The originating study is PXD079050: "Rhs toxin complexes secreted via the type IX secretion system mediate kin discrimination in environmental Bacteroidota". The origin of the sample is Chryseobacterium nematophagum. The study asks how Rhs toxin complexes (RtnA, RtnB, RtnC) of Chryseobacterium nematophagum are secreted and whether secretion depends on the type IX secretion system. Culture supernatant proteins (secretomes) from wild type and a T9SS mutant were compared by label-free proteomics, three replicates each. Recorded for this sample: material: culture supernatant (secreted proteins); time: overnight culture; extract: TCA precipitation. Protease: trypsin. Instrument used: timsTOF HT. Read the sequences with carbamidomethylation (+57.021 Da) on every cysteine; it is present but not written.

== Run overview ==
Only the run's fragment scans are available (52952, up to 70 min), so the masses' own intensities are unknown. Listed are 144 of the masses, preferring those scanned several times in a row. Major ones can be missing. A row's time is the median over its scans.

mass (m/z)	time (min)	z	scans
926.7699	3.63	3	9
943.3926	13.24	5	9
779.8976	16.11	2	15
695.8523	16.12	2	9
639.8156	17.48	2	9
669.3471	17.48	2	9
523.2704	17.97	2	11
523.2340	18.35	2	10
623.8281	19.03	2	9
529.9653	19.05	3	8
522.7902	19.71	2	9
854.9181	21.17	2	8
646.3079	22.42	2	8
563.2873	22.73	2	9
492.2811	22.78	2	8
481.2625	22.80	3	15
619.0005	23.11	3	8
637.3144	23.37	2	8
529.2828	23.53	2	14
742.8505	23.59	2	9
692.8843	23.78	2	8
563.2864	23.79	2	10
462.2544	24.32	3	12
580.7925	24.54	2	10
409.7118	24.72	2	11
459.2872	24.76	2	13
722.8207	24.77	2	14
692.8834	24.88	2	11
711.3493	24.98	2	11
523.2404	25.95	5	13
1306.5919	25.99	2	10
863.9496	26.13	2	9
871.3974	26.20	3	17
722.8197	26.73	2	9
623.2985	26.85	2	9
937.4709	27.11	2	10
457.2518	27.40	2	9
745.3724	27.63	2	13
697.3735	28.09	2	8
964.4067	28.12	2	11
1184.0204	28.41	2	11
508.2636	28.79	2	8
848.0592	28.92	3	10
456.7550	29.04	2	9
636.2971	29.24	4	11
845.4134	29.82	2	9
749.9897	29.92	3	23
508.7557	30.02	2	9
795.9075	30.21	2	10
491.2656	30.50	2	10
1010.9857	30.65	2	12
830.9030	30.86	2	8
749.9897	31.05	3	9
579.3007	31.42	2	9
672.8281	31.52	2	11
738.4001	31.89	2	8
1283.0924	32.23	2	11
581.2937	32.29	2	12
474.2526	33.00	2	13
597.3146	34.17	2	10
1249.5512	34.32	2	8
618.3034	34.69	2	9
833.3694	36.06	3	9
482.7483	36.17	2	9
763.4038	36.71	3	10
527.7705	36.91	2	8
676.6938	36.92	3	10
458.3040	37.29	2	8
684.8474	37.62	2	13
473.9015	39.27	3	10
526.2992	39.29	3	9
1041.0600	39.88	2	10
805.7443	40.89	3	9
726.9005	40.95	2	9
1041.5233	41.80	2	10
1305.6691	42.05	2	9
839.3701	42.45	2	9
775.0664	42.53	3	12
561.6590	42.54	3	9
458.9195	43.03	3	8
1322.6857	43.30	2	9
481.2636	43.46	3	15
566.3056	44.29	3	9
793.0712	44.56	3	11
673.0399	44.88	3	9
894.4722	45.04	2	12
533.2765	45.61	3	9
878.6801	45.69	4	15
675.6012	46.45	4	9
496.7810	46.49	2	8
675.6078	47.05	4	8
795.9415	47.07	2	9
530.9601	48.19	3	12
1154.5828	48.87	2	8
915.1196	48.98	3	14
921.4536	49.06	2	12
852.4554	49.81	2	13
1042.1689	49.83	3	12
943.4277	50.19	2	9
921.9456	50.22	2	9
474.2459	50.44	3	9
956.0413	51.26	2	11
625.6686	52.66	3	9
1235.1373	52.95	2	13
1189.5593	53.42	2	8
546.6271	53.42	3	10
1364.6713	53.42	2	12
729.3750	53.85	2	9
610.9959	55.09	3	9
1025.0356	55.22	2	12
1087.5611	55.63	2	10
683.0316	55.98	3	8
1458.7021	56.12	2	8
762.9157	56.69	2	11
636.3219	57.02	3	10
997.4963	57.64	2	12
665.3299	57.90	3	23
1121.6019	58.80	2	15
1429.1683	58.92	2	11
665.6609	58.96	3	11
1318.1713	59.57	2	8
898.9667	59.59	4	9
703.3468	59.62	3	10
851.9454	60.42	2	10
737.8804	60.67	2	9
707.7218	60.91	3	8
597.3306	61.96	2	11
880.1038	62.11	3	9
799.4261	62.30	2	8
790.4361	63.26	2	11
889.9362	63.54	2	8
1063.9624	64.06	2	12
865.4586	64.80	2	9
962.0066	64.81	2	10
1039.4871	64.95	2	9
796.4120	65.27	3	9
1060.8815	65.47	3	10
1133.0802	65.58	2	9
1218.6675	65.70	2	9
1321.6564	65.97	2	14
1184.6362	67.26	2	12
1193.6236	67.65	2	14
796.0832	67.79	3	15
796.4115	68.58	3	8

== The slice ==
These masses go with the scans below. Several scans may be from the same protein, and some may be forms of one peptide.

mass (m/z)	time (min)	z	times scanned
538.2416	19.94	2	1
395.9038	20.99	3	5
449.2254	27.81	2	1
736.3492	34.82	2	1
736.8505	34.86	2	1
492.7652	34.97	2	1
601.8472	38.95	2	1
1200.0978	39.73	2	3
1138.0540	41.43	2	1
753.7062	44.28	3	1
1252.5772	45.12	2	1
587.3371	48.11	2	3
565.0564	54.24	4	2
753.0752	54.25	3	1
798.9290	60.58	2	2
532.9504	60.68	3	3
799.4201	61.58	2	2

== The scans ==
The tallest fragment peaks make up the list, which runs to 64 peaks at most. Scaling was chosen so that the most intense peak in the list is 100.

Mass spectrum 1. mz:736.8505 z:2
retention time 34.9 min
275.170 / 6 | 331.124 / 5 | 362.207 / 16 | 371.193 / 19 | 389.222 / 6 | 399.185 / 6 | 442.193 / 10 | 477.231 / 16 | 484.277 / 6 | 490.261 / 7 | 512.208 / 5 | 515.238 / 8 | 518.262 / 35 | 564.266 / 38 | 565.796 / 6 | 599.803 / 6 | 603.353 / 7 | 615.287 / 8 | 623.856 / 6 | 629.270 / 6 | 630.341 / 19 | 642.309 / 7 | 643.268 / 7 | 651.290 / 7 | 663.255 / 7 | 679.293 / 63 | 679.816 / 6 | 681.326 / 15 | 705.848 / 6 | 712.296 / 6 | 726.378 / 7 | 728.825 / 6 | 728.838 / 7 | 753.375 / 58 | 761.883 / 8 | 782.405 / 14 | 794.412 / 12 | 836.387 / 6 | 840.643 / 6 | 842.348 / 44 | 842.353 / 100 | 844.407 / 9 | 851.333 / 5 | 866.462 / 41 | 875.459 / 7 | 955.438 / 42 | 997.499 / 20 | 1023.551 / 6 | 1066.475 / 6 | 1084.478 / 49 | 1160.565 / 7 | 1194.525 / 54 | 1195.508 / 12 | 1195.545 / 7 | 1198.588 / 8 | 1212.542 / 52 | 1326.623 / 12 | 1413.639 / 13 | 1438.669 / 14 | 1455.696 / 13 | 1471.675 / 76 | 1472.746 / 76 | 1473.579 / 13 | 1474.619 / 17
Peaks accounted for:
| m/z | ion |
|---|---|
| 275.170 | y2 |
| 753.375 | y6 |
| 866.462 | y7 |
| 997.499 | y8 |
| 1198.588 | y10 |
| 599.803 | y10²⁺ |
| 1471.675 | precursor |
Suggested sequence: GSESNMISEYVQK isolated at M+1
Confidence: 0.65

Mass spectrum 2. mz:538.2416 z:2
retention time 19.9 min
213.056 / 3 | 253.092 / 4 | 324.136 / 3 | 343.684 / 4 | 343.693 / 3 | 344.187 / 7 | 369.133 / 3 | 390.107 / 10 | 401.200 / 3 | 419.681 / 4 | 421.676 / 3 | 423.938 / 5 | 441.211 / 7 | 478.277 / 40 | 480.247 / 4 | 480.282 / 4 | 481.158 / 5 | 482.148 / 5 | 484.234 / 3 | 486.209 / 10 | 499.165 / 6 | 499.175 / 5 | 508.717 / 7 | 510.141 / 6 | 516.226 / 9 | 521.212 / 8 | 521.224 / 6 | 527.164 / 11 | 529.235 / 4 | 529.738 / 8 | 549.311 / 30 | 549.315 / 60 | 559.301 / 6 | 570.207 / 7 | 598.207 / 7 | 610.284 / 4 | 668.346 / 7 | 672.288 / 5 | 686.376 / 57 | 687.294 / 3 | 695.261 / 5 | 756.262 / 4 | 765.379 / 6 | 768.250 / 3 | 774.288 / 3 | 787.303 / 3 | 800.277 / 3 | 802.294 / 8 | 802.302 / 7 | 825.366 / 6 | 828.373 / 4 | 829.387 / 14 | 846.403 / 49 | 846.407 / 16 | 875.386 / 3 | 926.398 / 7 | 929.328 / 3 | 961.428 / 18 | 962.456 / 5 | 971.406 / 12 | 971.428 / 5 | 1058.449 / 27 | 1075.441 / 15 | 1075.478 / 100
Peaks accounted for:
| m/z | ion |
|---|---|
| 478.277 | y4 |
| 549.315 | y5 |
| 686.376 | y6 |
| 343.693 | y6²⁺ |
| 846.403 | y7 |
| 961.428 | y8 |
| 390.107 | b3 |
| 527.164 | b4 |
| 598.207 | b5 |
| 802.294 | b7 |
| 829.387 | y7-NH3 |
| 510.141 | b4-NH3 |
| 499.175 | a4 |
| 570.207 | a5 |
| 529.235 | precursor-H2O²⁺ |
| 1075.478 | precursor |
| 369.133 | int(CHA) |
Suggested sequence: NDCHAGFVR
Confidence: 0.99

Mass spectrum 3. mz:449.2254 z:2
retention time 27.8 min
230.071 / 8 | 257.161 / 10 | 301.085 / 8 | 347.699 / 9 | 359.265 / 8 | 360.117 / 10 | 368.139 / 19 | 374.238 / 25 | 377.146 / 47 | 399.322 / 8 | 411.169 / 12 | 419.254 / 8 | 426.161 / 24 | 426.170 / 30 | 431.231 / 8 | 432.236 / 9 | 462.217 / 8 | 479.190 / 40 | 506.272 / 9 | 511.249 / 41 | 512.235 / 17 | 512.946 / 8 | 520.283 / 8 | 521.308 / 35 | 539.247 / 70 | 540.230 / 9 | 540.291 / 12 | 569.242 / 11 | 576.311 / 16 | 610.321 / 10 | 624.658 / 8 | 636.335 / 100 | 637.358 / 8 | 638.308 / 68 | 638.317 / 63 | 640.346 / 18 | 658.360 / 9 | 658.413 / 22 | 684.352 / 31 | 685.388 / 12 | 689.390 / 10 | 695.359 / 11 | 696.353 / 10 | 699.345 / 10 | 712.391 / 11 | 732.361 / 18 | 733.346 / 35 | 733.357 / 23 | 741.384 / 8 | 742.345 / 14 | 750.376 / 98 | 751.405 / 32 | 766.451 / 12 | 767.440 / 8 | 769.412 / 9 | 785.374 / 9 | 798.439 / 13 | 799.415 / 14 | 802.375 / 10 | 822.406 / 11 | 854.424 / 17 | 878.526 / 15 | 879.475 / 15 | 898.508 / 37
Peaks accounted for:
| m/z | ion |
|---|---|
| 374.238 | y3 |
| 521.308 | y4 |
| 636.335 | y5 |
| 750.376 | y6 |
| 377.146 | b3 |
| 257.161 | y2-H2O |
| 732.361 | y6-H2O |
| 733.346 | y6-NH3 |
| 360.117 | b3-NH3 |
Suggested sequence: FNDFVQK
Confidence: 0.95

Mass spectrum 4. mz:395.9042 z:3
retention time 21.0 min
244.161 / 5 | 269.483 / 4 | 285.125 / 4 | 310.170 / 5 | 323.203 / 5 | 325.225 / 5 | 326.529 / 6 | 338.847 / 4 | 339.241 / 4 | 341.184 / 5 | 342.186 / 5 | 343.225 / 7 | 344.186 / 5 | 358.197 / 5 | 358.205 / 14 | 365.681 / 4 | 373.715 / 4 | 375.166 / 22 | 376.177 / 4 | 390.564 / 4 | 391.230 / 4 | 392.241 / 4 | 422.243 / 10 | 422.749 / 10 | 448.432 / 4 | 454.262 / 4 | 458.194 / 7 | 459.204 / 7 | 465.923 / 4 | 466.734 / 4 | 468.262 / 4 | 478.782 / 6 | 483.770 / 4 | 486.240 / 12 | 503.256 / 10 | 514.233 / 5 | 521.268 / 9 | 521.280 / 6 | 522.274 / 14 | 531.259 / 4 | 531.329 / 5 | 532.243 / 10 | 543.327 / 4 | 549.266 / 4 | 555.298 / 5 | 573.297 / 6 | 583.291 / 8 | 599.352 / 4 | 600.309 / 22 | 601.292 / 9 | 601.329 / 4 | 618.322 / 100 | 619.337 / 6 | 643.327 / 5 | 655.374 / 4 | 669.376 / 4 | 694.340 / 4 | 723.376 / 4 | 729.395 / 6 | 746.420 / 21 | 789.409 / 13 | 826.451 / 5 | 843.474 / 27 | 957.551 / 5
Peaks accounted for:
| m/z | ion |
|---|---|
| 244.161 | y2 |
| 358.205 | y3 |
| 521.268 | y4 |
| 618.322 | y5 |
| 746.420 | y6 |
| 373.715 | y6²⁺ |
| 843.474 | y7 |
| 422.243 | y7²⁺ |
| 478.782 | y8²⁺ |
| 341.184 | y3-NH3 |
| 601.292 | y5-NH3 |
| 729.395 | y6-NH3 |
| 826.451 | y7-NH3 |
| 325.225 | b3-H2O |
| 339.241 | int(KLP) |
| 375.166 | int(PYN) |
Suggested sequence: TKLPKPYNPK
Confidence: 0.99

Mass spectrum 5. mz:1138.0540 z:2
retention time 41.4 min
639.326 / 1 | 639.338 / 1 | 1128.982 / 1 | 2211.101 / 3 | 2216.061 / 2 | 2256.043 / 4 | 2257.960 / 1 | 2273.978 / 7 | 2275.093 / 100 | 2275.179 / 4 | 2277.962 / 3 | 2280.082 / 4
Peaks accounted for:
| m/z | ion |
|---|---|
| 639.338 | y5 |
| 639.326 | b5 |
| 2275.093 | precursor |
Suggested sequence: M(ox)IHIQPSDVLEEGNGYSLEK
Confidence: 0.60

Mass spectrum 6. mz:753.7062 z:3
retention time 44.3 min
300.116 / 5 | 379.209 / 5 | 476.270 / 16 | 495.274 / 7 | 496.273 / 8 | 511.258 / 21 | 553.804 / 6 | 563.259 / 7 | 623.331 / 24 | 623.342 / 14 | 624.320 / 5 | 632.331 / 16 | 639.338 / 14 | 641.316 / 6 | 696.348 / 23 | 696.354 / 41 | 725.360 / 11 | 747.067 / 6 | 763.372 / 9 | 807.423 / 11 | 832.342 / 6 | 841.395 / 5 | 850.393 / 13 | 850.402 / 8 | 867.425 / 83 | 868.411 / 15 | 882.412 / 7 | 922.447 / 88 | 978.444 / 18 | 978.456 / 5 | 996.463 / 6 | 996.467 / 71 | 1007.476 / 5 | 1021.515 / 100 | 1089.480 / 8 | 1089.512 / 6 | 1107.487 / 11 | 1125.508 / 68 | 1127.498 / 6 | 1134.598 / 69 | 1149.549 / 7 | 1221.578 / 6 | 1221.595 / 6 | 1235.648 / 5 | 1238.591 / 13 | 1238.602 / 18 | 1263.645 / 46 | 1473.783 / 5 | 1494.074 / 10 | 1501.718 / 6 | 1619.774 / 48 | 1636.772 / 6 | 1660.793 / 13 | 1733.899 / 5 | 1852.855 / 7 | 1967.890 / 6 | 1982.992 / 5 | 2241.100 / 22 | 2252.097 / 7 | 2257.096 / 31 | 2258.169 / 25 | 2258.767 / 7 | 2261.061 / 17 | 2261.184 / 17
Peaks accounted for:
| m/z | ion |
|---|---|
| 476.270 | y4 |
| 639.338 | y5 |
| 696.354 | y6 |
| 867.425 | y8 |
| 996.463 | y9 |
| 1125.508 | y10 |
| 563.259 | y10²⁺ |
| 1238.591 | y11 |
| 1636.772 | y15 |
| 495.274 | b4 |
| 623.331 | b5 |
| 807.423 | b7 |
| 922.447 | b8 |
| 1021.515 | b9 |
| 511.258 | b9²⁺ |
| 1134.598 | b10 |
| 1263.645 | b11 |
| 632.331 | b11²⁺ |
| 725.360 | b13²⁺ |
| 850.393 | y8-NH3 |
| 978.456 | y9-H2O |
| 1107.487 | y10-H2O |
| 1221.578 | y11-NH3 |
| 1852.855 | b17-H2O |
| 1235.648 | a11 |
| 379.209 | int(HIQ) |
| 641.316 | int(PSDVLE) |
Suggested sequence: MIHIQPSDVLEEGNGYSLEK
Confidence: 0.99

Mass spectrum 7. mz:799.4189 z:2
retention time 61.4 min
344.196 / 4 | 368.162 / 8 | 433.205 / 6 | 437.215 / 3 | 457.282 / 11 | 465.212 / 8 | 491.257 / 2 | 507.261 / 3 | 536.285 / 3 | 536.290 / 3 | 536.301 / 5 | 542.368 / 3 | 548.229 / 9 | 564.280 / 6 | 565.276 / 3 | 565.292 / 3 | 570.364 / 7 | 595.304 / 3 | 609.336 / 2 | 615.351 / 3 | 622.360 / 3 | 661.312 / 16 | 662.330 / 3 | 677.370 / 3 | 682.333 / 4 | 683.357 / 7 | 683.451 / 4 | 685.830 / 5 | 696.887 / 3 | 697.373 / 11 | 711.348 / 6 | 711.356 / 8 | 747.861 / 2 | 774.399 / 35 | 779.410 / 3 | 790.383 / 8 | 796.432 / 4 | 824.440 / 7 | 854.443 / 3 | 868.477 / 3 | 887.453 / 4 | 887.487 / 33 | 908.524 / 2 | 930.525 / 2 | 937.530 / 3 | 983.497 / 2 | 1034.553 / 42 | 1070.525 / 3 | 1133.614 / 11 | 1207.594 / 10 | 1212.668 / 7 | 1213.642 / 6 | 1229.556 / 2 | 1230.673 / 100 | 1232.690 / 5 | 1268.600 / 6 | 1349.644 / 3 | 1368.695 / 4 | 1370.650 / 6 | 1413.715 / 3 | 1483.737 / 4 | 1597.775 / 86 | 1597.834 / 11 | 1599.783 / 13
Peaks accounted for:
| m/z | ion |
|---|---|
| 433.205 | y4 |
| 548.229 | y5 |
| 661.312 | y6 |
| 774.399 | y7 |
| 887.487 | y8 |
| 1034.553 | y9 |
| 1133.614 | y10 |
| 1230.673 | y11 |
| 697.373 | y12²⁺ |
| 368.162 | b3 |
| 465.212 | b4 |
| 564.280 | b5 |
| 711.348 | b6 |
| 824.440 | b7 |
| 937.530 | b8 |
| 1212.668 | y11-H2O |
| 1213.642 | y11-NH3 |
| 536.285 | a5 |
| 683.357 | a6 |
| 1597.834 | precursor |
| 344.196 | int(PVF) |
| 457.282 | int(PVFI) |
| 507.261 | int(YPVF) |
| 570.364 | int(PVFII) |
| 683.451 | int(PVFIIL) |
Suggested sequence: FGYPVFIILDNN(deam)GK
Confidence: 0.80
Alternatives: FGYPVFIILDN(deam)NGK, probability 0.15
These differ only in where the modification sits.

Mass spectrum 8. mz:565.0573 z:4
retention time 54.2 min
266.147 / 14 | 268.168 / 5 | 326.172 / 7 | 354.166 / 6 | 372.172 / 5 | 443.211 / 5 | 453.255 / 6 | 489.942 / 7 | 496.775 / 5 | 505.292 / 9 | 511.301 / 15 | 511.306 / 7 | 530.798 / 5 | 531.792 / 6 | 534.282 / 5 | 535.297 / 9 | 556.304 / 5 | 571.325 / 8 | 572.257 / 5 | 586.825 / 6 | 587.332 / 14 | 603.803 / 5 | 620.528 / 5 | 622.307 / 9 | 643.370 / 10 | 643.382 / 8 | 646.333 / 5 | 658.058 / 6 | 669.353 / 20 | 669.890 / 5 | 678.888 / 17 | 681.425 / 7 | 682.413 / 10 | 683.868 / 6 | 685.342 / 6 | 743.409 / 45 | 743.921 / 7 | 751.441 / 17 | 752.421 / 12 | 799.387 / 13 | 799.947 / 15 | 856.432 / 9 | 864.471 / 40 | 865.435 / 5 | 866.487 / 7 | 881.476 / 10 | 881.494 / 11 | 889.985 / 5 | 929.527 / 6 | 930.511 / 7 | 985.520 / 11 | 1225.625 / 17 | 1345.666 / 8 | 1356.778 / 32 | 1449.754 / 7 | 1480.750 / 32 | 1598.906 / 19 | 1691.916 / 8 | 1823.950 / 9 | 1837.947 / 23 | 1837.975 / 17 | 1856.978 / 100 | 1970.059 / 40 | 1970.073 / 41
Peaks accounted for:
| m/z | ion |
|---|---|
| 511.301 | y4 |
| 881.476 | y8 |
| 505.292 | y9²⁺ |
| 586.825 | y10²⁺ |
| 643.370 | y11²⁺ |
| 1356.778 | y12 |
| 678.888 | y12²⁺ |
| 743.409 | y13²⁺ |
| 1598.906 | y14 |
| 799.947 | y14²⁺ |
| 864.471 | y15²⁺ |
| 1856.978 | y16 |
| 1970.059 | y17 |
| 985.520 | y17²⁺ |
| 496.775 | y9-NH3²⁺ |
| 669.890 | y12-H2O²⁺ |
| 865.435 | b16-NH3²⁺ |
| 443.211 | int(ELEA) |
Suggested sequence: VSTIEELEALYKEAGIHNIK
Confidence: 0.99

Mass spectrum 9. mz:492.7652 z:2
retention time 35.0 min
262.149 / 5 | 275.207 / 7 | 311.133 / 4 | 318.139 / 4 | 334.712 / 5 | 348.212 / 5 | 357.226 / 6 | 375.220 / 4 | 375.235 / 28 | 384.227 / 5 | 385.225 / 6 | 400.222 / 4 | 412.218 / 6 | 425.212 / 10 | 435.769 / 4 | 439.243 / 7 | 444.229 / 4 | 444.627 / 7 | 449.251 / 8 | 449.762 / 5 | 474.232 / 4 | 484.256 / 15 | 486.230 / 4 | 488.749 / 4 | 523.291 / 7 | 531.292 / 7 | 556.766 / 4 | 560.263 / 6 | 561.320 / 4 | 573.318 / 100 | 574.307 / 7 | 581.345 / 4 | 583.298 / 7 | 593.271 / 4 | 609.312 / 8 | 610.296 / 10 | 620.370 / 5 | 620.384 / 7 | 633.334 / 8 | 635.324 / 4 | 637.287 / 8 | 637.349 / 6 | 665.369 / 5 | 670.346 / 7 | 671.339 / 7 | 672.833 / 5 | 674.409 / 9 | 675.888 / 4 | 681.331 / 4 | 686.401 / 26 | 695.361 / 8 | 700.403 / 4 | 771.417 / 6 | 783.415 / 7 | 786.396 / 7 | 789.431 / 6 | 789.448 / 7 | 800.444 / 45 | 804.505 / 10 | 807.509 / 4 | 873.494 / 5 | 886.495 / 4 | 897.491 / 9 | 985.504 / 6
Peaks accounted for: no ion series assigned
Suggested sequence: unassigned

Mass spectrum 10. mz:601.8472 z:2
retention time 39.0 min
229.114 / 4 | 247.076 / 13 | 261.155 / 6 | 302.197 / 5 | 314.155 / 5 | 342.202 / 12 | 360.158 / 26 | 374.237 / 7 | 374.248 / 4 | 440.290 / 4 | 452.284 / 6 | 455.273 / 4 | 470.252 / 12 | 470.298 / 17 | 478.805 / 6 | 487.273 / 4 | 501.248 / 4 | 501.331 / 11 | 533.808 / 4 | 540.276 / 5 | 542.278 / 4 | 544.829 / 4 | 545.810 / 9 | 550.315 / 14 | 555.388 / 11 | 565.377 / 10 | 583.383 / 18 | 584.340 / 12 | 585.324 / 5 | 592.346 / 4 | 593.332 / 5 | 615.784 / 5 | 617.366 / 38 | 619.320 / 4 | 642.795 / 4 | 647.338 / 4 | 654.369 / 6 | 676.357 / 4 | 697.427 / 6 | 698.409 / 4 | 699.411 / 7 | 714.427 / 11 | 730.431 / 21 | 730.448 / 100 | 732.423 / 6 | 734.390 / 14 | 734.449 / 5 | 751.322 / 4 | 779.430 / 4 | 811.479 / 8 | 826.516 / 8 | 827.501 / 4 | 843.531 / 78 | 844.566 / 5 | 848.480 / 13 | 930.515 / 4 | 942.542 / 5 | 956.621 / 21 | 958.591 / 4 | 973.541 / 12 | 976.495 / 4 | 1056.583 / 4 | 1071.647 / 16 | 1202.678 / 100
Peaks accounted for:
| m/z | ion |
|---|---|
| 261.155 | y2 |
| 374.237 | y3 |
| 617.366 | y5 |
| 730.448 | y6 |
| 843.531 | y7 |
| 956.621 | y8 |
| 478.805 | y8²⁺ |
| 1071.647 | y9 |
| 247.076 | b2 |
| 360.158 | b3 |
| 942.542 | b8 |
| 1056.583 | b9 |
| 826.516 | y7-NH3 |
| 470.298 | y8-NH3²⁺ |
| 593.332 | precursor-NH3²⁺ |
| 1202.678 | precursor |
| 342.202 | int(DII) |
Suggested sequence: MDIILDKLNK
Confidence: 0.99

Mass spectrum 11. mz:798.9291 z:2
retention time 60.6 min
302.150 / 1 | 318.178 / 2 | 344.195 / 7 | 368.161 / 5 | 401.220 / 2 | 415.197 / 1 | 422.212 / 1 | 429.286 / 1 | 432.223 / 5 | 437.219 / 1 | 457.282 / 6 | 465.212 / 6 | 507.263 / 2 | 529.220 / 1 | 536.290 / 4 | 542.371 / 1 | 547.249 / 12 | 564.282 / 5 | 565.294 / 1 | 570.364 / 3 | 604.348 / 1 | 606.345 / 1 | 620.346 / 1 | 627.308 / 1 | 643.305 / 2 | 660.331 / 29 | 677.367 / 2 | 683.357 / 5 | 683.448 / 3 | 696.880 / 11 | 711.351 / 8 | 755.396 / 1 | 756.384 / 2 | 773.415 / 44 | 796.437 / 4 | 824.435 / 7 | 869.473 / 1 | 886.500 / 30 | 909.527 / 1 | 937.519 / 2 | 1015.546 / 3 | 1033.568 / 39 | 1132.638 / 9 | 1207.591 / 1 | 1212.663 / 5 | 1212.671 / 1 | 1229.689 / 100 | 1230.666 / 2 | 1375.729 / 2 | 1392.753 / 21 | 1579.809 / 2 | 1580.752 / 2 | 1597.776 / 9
Peaks accounted for:
| m/z | ion |
|---|---|
| 318.178 | y3 |
| 432.223 | y4 |
| 547.249 | y5 |
| 660.331 | y6 |
| 773.415 | y7 |
| 886.500 | y8 |
| 1033.568 | y9 |
| 1132.638 | y10 |
| 1229.689 | y11 |
| 1392.753 | y12 |
| 696.880 | y12²⁺ |
| 368.161 | b3 |
| 465.212 | b4 |
| 564.282 | b5 |
| 711.351 | b6 |
| 824.435 | b7 |
| 937.519 | b8 |
| 415.197 | y4-NH3 |
| 643.305 | y6-NH3 |
| 756.384 | y7-NH3 |
| 869.473 | y8-NH3 |
| 1212.663 | y11-NH3 |
| 606.345 | y11-H2O²⁺ |
| 437.219 | a4 |
| 536.290 | a5 |
| 683.357 | a6 |
| 796.437 | a7 |
| 909.527 | a8 |
| 344.195 | int(PVF) |
| 457.282 | int(PVFI) |
| 507.263 | int(YPVF) |
| 570.364 | int(PVFII) |
| 683.448 | int(PVFIIL) |
Suggested sequence: FGYPVFIILDNNGK
Confidence: 0.99

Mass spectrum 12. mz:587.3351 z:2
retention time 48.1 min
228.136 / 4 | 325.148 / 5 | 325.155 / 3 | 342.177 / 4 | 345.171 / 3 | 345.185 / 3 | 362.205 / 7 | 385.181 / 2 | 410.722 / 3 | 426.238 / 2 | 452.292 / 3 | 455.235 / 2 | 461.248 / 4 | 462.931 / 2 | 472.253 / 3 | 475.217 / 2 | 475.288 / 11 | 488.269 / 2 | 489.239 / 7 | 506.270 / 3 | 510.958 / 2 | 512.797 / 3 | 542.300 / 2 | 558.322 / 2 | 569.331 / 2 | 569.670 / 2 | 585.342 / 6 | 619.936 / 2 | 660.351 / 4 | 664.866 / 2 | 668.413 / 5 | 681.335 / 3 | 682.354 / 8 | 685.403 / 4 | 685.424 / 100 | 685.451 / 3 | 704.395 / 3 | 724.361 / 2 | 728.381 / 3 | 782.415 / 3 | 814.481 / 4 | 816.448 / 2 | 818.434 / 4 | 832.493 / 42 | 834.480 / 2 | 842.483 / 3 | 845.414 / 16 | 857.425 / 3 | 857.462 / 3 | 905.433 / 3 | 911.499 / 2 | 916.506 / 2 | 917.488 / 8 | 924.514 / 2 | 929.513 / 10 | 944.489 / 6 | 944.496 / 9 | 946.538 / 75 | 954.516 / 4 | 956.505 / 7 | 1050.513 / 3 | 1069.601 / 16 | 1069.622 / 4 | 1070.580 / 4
Peaks accounted for:
| m/z | ion |
|---|---|
| 362.205 | y3 |
| 475.288 | y4 |
| 685.424 | y6 |
| 832.493 | y7 |
| 946.538 | y8 |
| 228.136 | b2 |
| 342.177 | b3 |
| 814.481 | y7-H2O |
| 929.513 | y8-NH3 |
| 325.148 | b3-NH3 |
| 682.354 | b6-NH3 |
| 472.253 | int(INFP) |
Suggested sequence: NINFPLLQSK
Confidence: 0.99

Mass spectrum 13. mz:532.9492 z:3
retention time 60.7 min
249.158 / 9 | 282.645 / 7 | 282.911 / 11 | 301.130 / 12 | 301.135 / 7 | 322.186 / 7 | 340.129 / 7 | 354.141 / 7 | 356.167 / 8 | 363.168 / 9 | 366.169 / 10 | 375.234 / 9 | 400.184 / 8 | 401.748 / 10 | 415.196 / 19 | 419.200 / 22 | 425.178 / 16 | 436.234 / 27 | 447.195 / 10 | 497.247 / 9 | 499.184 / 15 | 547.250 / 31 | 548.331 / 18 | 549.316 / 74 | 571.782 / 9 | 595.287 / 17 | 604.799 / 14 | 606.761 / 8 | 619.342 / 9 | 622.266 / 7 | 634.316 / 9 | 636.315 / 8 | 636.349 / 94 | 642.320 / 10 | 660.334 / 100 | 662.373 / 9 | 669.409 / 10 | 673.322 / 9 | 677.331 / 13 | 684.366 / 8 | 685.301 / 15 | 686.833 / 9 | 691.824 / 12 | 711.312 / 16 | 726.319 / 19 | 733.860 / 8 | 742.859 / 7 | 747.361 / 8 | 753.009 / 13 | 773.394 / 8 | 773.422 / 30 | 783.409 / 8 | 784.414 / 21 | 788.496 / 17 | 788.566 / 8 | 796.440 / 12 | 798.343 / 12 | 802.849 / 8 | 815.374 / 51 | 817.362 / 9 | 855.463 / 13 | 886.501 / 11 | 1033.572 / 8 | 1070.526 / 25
The same neutral mass as scan 11, in a different charge state and at about the same time. Recurring here: that scan's y5, y6, y7, y8 and y9.
Peaks accounted for:
| m/z | ion |
|---|---|
| 547.250 | y5 |
| 660.334 | y6 |
| 773.422 | y7 |
| 886.501 | y8 |
| 1033.572 | y9 |
| 415.196 | y4-NH3 |
| 642.320 | y6-H2O |
Suggested sequence: FGYPVFIILDNNGK
Confidence: 0.90
Probable second peptide in the scan: NLYHSEAFSINFR, 3+, precursor 533.26. Ions: y2 322.186, y3 436.234, y4 549.316, y5 636.349, b7 815.374, y9 1070.526

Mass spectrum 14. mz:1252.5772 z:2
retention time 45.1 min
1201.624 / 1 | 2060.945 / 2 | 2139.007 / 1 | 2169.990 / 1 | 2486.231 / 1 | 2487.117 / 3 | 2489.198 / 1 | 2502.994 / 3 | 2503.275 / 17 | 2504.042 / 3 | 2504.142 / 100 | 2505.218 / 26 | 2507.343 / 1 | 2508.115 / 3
Peaks accounted for:
| m/z | ion |
|---|---|
| 2060.945 | y16 |
| 2504.142 | precursor |
Suggested sequence: NTIDFQQTHSDFFLQYNEEK
Confidence: 0.60

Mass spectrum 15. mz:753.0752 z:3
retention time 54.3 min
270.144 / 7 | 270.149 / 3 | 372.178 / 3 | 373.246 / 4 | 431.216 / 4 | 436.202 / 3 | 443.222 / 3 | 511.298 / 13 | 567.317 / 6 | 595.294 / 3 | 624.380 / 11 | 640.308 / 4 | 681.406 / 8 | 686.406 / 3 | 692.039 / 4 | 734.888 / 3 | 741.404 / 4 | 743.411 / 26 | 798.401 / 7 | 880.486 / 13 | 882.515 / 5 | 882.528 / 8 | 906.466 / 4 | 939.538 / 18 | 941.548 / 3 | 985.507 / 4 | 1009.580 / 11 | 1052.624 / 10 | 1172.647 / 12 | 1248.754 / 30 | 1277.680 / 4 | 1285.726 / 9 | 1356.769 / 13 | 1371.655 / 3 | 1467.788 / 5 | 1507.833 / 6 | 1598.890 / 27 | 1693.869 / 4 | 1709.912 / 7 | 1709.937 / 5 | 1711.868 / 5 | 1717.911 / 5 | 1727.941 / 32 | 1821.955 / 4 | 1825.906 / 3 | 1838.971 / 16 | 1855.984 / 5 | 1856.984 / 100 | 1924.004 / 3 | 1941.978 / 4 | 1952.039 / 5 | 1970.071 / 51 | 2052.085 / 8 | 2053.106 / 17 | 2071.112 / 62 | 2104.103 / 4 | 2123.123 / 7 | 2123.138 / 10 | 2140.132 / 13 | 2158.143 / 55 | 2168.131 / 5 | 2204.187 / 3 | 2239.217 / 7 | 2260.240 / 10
Same neutral mass as scan 8, at another charge and at about the same time. Shared peaks include that scan's y4, y12, y13²⁺, y14, y16 and y17.
Peaks accounted for:
| m/z | ion |
|---|---|
| 511.298 | y4 |
| 624.380 | y5 |
| 681.406 | y6 |
| 1009.580 | y9 |
| 1172.647 | y10 |
| 1285.726 | y11 |
| 1356.769 | y12 |
| 743.411 | y13²⁺ |
| 1598.890 | y14 |
| 1727.941 | y15 |
| 1856.984 | y16 |
| 1970.071 | y17 |
| 2071.112 | y18 |
| 2158.143 | y19 |
| 1467.788 | y13-H2O |
| 734.888 | y13-NH3²⁺ |
| 1709.912 | y15-H2O |
| 1838.971 | y16-H2O |
| 1952.039 | y17-H2O |
| 2053.106 | y18-H2O |
| 2140.132 | y19-H2O |
| 270.144 | b3-H2O |
| 372.178 | int(IEE) |
| 431.216 | int(STIE) |
Suggested sequence: VSTIEELEALYKEAGIHNIK
Confidence: 0.99

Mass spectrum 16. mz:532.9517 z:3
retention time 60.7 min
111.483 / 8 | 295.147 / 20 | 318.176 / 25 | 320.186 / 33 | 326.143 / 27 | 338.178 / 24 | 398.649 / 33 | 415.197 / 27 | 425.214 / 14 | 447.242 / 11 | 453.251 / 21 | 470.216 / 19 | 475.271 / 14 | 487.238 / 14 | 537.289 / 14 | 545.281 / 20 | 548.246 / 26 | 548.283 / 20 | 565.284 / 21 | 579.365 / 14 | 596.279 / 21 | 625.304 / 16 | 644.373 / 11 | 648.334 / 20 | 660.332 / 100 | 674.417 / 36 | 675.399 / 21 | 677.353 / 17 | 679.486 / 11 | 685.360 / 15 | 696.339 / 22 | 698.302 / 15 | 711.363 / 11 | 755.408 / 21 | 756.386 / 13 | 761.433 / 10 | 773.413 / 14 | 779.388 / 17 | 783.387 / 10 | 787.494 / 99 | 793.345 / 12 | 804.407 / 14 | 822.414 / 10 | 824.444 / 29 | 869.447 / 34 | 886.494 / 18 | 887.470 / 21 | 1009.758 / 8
The same precursor as scan 13 and at about the same time. Shared peaks include that scan's y6, y7 and y8.
Peaks accounted for:
| m/z | ion |
|---|---|
| 318.176 | y3 |
| 660.332 | y6 |
| 773.413 | y7 |
| 886.494 | y8 |
| 711.363 | b6 |
| 824.444 | b7 |
| 415.197 | y4-NH3 |
| 755.408 | y7-H2O |
| 756.386 | y7-NH3 |
Suggested sequence: FGYPVFIILDNNGK
Confidence: 0.90

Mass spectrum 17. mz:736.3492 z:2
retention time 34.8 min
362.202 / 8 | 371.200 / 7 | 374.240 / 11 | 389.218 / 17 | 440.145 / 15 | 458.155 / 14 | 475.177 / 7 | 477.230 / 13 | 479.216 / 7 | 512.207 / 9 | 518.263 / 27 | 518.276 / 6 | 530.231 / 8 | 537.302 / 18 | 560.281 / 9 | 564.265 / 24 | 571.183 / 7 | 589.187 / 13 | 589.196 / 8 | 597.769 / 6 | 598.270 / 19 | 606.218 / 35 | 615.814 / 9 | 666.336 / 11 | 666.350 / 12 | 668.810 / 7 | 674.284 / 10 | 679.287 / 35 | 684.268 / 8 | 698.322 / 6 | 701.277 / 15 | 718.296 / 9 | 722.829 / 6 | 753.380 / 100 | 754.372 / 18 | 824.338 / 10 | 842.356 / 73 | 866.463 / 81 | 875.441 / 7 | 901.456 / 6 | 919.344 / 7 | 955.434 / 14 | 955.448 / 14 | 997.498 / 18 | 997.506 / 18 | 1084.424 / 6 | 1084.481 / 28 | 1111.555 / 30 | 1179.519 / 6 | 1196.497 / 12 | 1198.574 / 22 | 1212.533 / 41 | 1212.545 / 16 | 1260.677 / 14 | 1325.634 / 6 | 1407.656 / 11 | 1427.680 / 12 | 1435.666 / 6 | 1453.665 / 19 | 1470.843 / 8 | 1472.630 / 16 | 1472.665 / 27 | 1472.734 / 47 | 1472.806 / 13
Peaks accounted for:
| m/z | ion |
|---|---|
| 374.240 | y3 |
| 537.302 | y4 |
| 666.350 | y5 |
| 753.380 | y6 |
| 866.463 | y7 |
| 997.506 | y8 |
| 1111.555 | y9 |
| 1198.574 | y10 |
| 475.177 | b5 |
| 606.218 | b6 |
| 458.155 | b5-NH3 |
| 589.196 | b6-NH3 |
| 1179.519 | b11-H2O |
| 479.216 | int(SEYV) |
Suggested sequence: GSESNMISEYVQK
Confidence: 0.99

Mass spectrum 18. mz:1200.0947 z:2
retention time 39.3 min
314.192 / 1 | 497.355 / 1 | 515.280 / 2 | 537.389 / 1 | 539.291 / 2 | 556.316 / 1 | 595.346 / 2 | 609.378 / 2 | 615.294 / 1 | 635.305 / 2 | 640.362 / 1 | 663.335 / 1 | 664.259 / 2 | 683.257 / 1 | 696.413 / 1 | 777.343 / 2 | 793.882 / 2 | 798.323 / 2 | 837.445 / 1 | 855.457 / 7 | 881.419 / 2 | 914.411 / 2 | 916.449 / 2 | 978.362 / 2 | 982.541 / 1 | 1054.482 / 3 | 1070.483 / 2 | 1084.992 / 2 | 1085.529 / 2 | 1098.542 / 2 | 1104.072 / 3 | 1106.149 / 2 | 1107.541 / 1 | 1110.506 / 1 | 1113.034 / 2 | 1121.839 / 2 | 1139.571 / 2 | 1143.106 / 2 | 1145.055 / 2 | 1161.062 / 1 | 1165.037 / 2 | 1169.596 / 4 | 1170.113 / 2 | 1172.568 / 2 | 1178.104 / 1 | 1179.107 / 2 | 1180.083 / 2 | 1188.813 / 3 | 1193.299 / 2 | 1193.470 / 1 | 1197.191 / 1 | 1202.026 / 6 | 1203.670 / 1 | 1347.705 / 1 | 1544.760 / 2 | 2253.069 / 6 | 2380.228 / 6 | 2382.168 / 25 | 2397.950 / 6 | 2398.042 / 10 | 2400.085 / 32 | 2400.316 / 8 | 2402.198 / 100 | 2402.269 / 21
Peaks accounted for: no ion series assigned
Suggested sequence: no confident match

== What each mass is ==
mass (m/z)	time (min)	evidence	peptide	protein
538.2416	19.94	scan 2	NDCHAGFVR	Uncharacterized protein (A0A3M7L930)
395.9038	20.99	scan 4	TKLPKPYNPK	Thioredoxin family protein (A0A3M7L6J4)
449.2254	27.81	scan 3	FNDFVQK	Thioredoxin family protein (A0A3M7L6J4)
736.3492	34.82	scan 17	GSESNMISEYVQK	Uncharacterized protein (A0A3M7L930)
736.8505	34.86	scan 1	GSESNMISEYVQK isolated at M+1 (uncertain)	Uncharacterized protein (A0A3M7L930), if the peptide is right
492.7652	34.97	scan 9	unlabelled	-
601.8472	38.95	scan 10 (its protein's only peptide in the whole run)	MDIILDKLNK	Uncharacterized protein (A0A3M7L590) (rests on one peptide)
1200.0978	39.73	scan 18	unlabelled	-
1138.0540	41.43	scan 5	M(ox)IHIQPSDVLEEGNGYSLEK (uncertain)	Thioredoxin family protein (A0A3M7L6J4), if the peptide is right
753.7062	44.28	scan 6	MIHIQPSDVLEEGNGYSLEK	Thioredoxin family protein (A0A3M7L6J4)
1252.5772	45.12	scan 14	NTIDFQQTHSDFFLQYNEEK (uncertain)	Uncharacterized protein (A0A3M7L930), if the peptide is right
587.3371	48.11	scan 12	NINFPLLQSK	Uncharacterized protein (A0A3M7L930)
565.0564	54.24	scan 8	VSTIEELEALYKEAGIHNIK	Uncharacterized protein (A0A3M7L930)
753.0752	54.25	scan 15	VSTIEELEALYKEAGIHNIK	Uncharacterized protein (A0A3M7L930)
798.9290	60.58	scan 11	FGYPVFIILDNNGK	Thioredoxin family protein (A0A3M7L6J4)
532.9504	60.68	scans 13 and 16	FGYPVFIILDNNGK	Thioredoxin family protein (A0A3M7L6J4)
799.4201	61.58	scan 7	FGYPVFIILDNN(deam)GK (site uncertain)	Thioredoxin family protein (A0A3M7L6J4)

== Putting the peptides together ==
- Scans 2, 8, 12, 15 and 17: 4 peptides of Uncharacterized protein (D1632_16810, A0A3M7L930). These scans cover residues 43-55, 72-81, 85-104 and 160-168 of its 228 residues. Scans 1 and 14 may belong here too.
- Scans 3, 4, 6, 7, 11, 13 and 16: 4 peptides of Thioredoxin family protein (D1632_11995, A0A3M7L6J4). These scans cover residues 54-63, 99-105 and 144-177 of its 189 residues. Scan 5 may belong here too.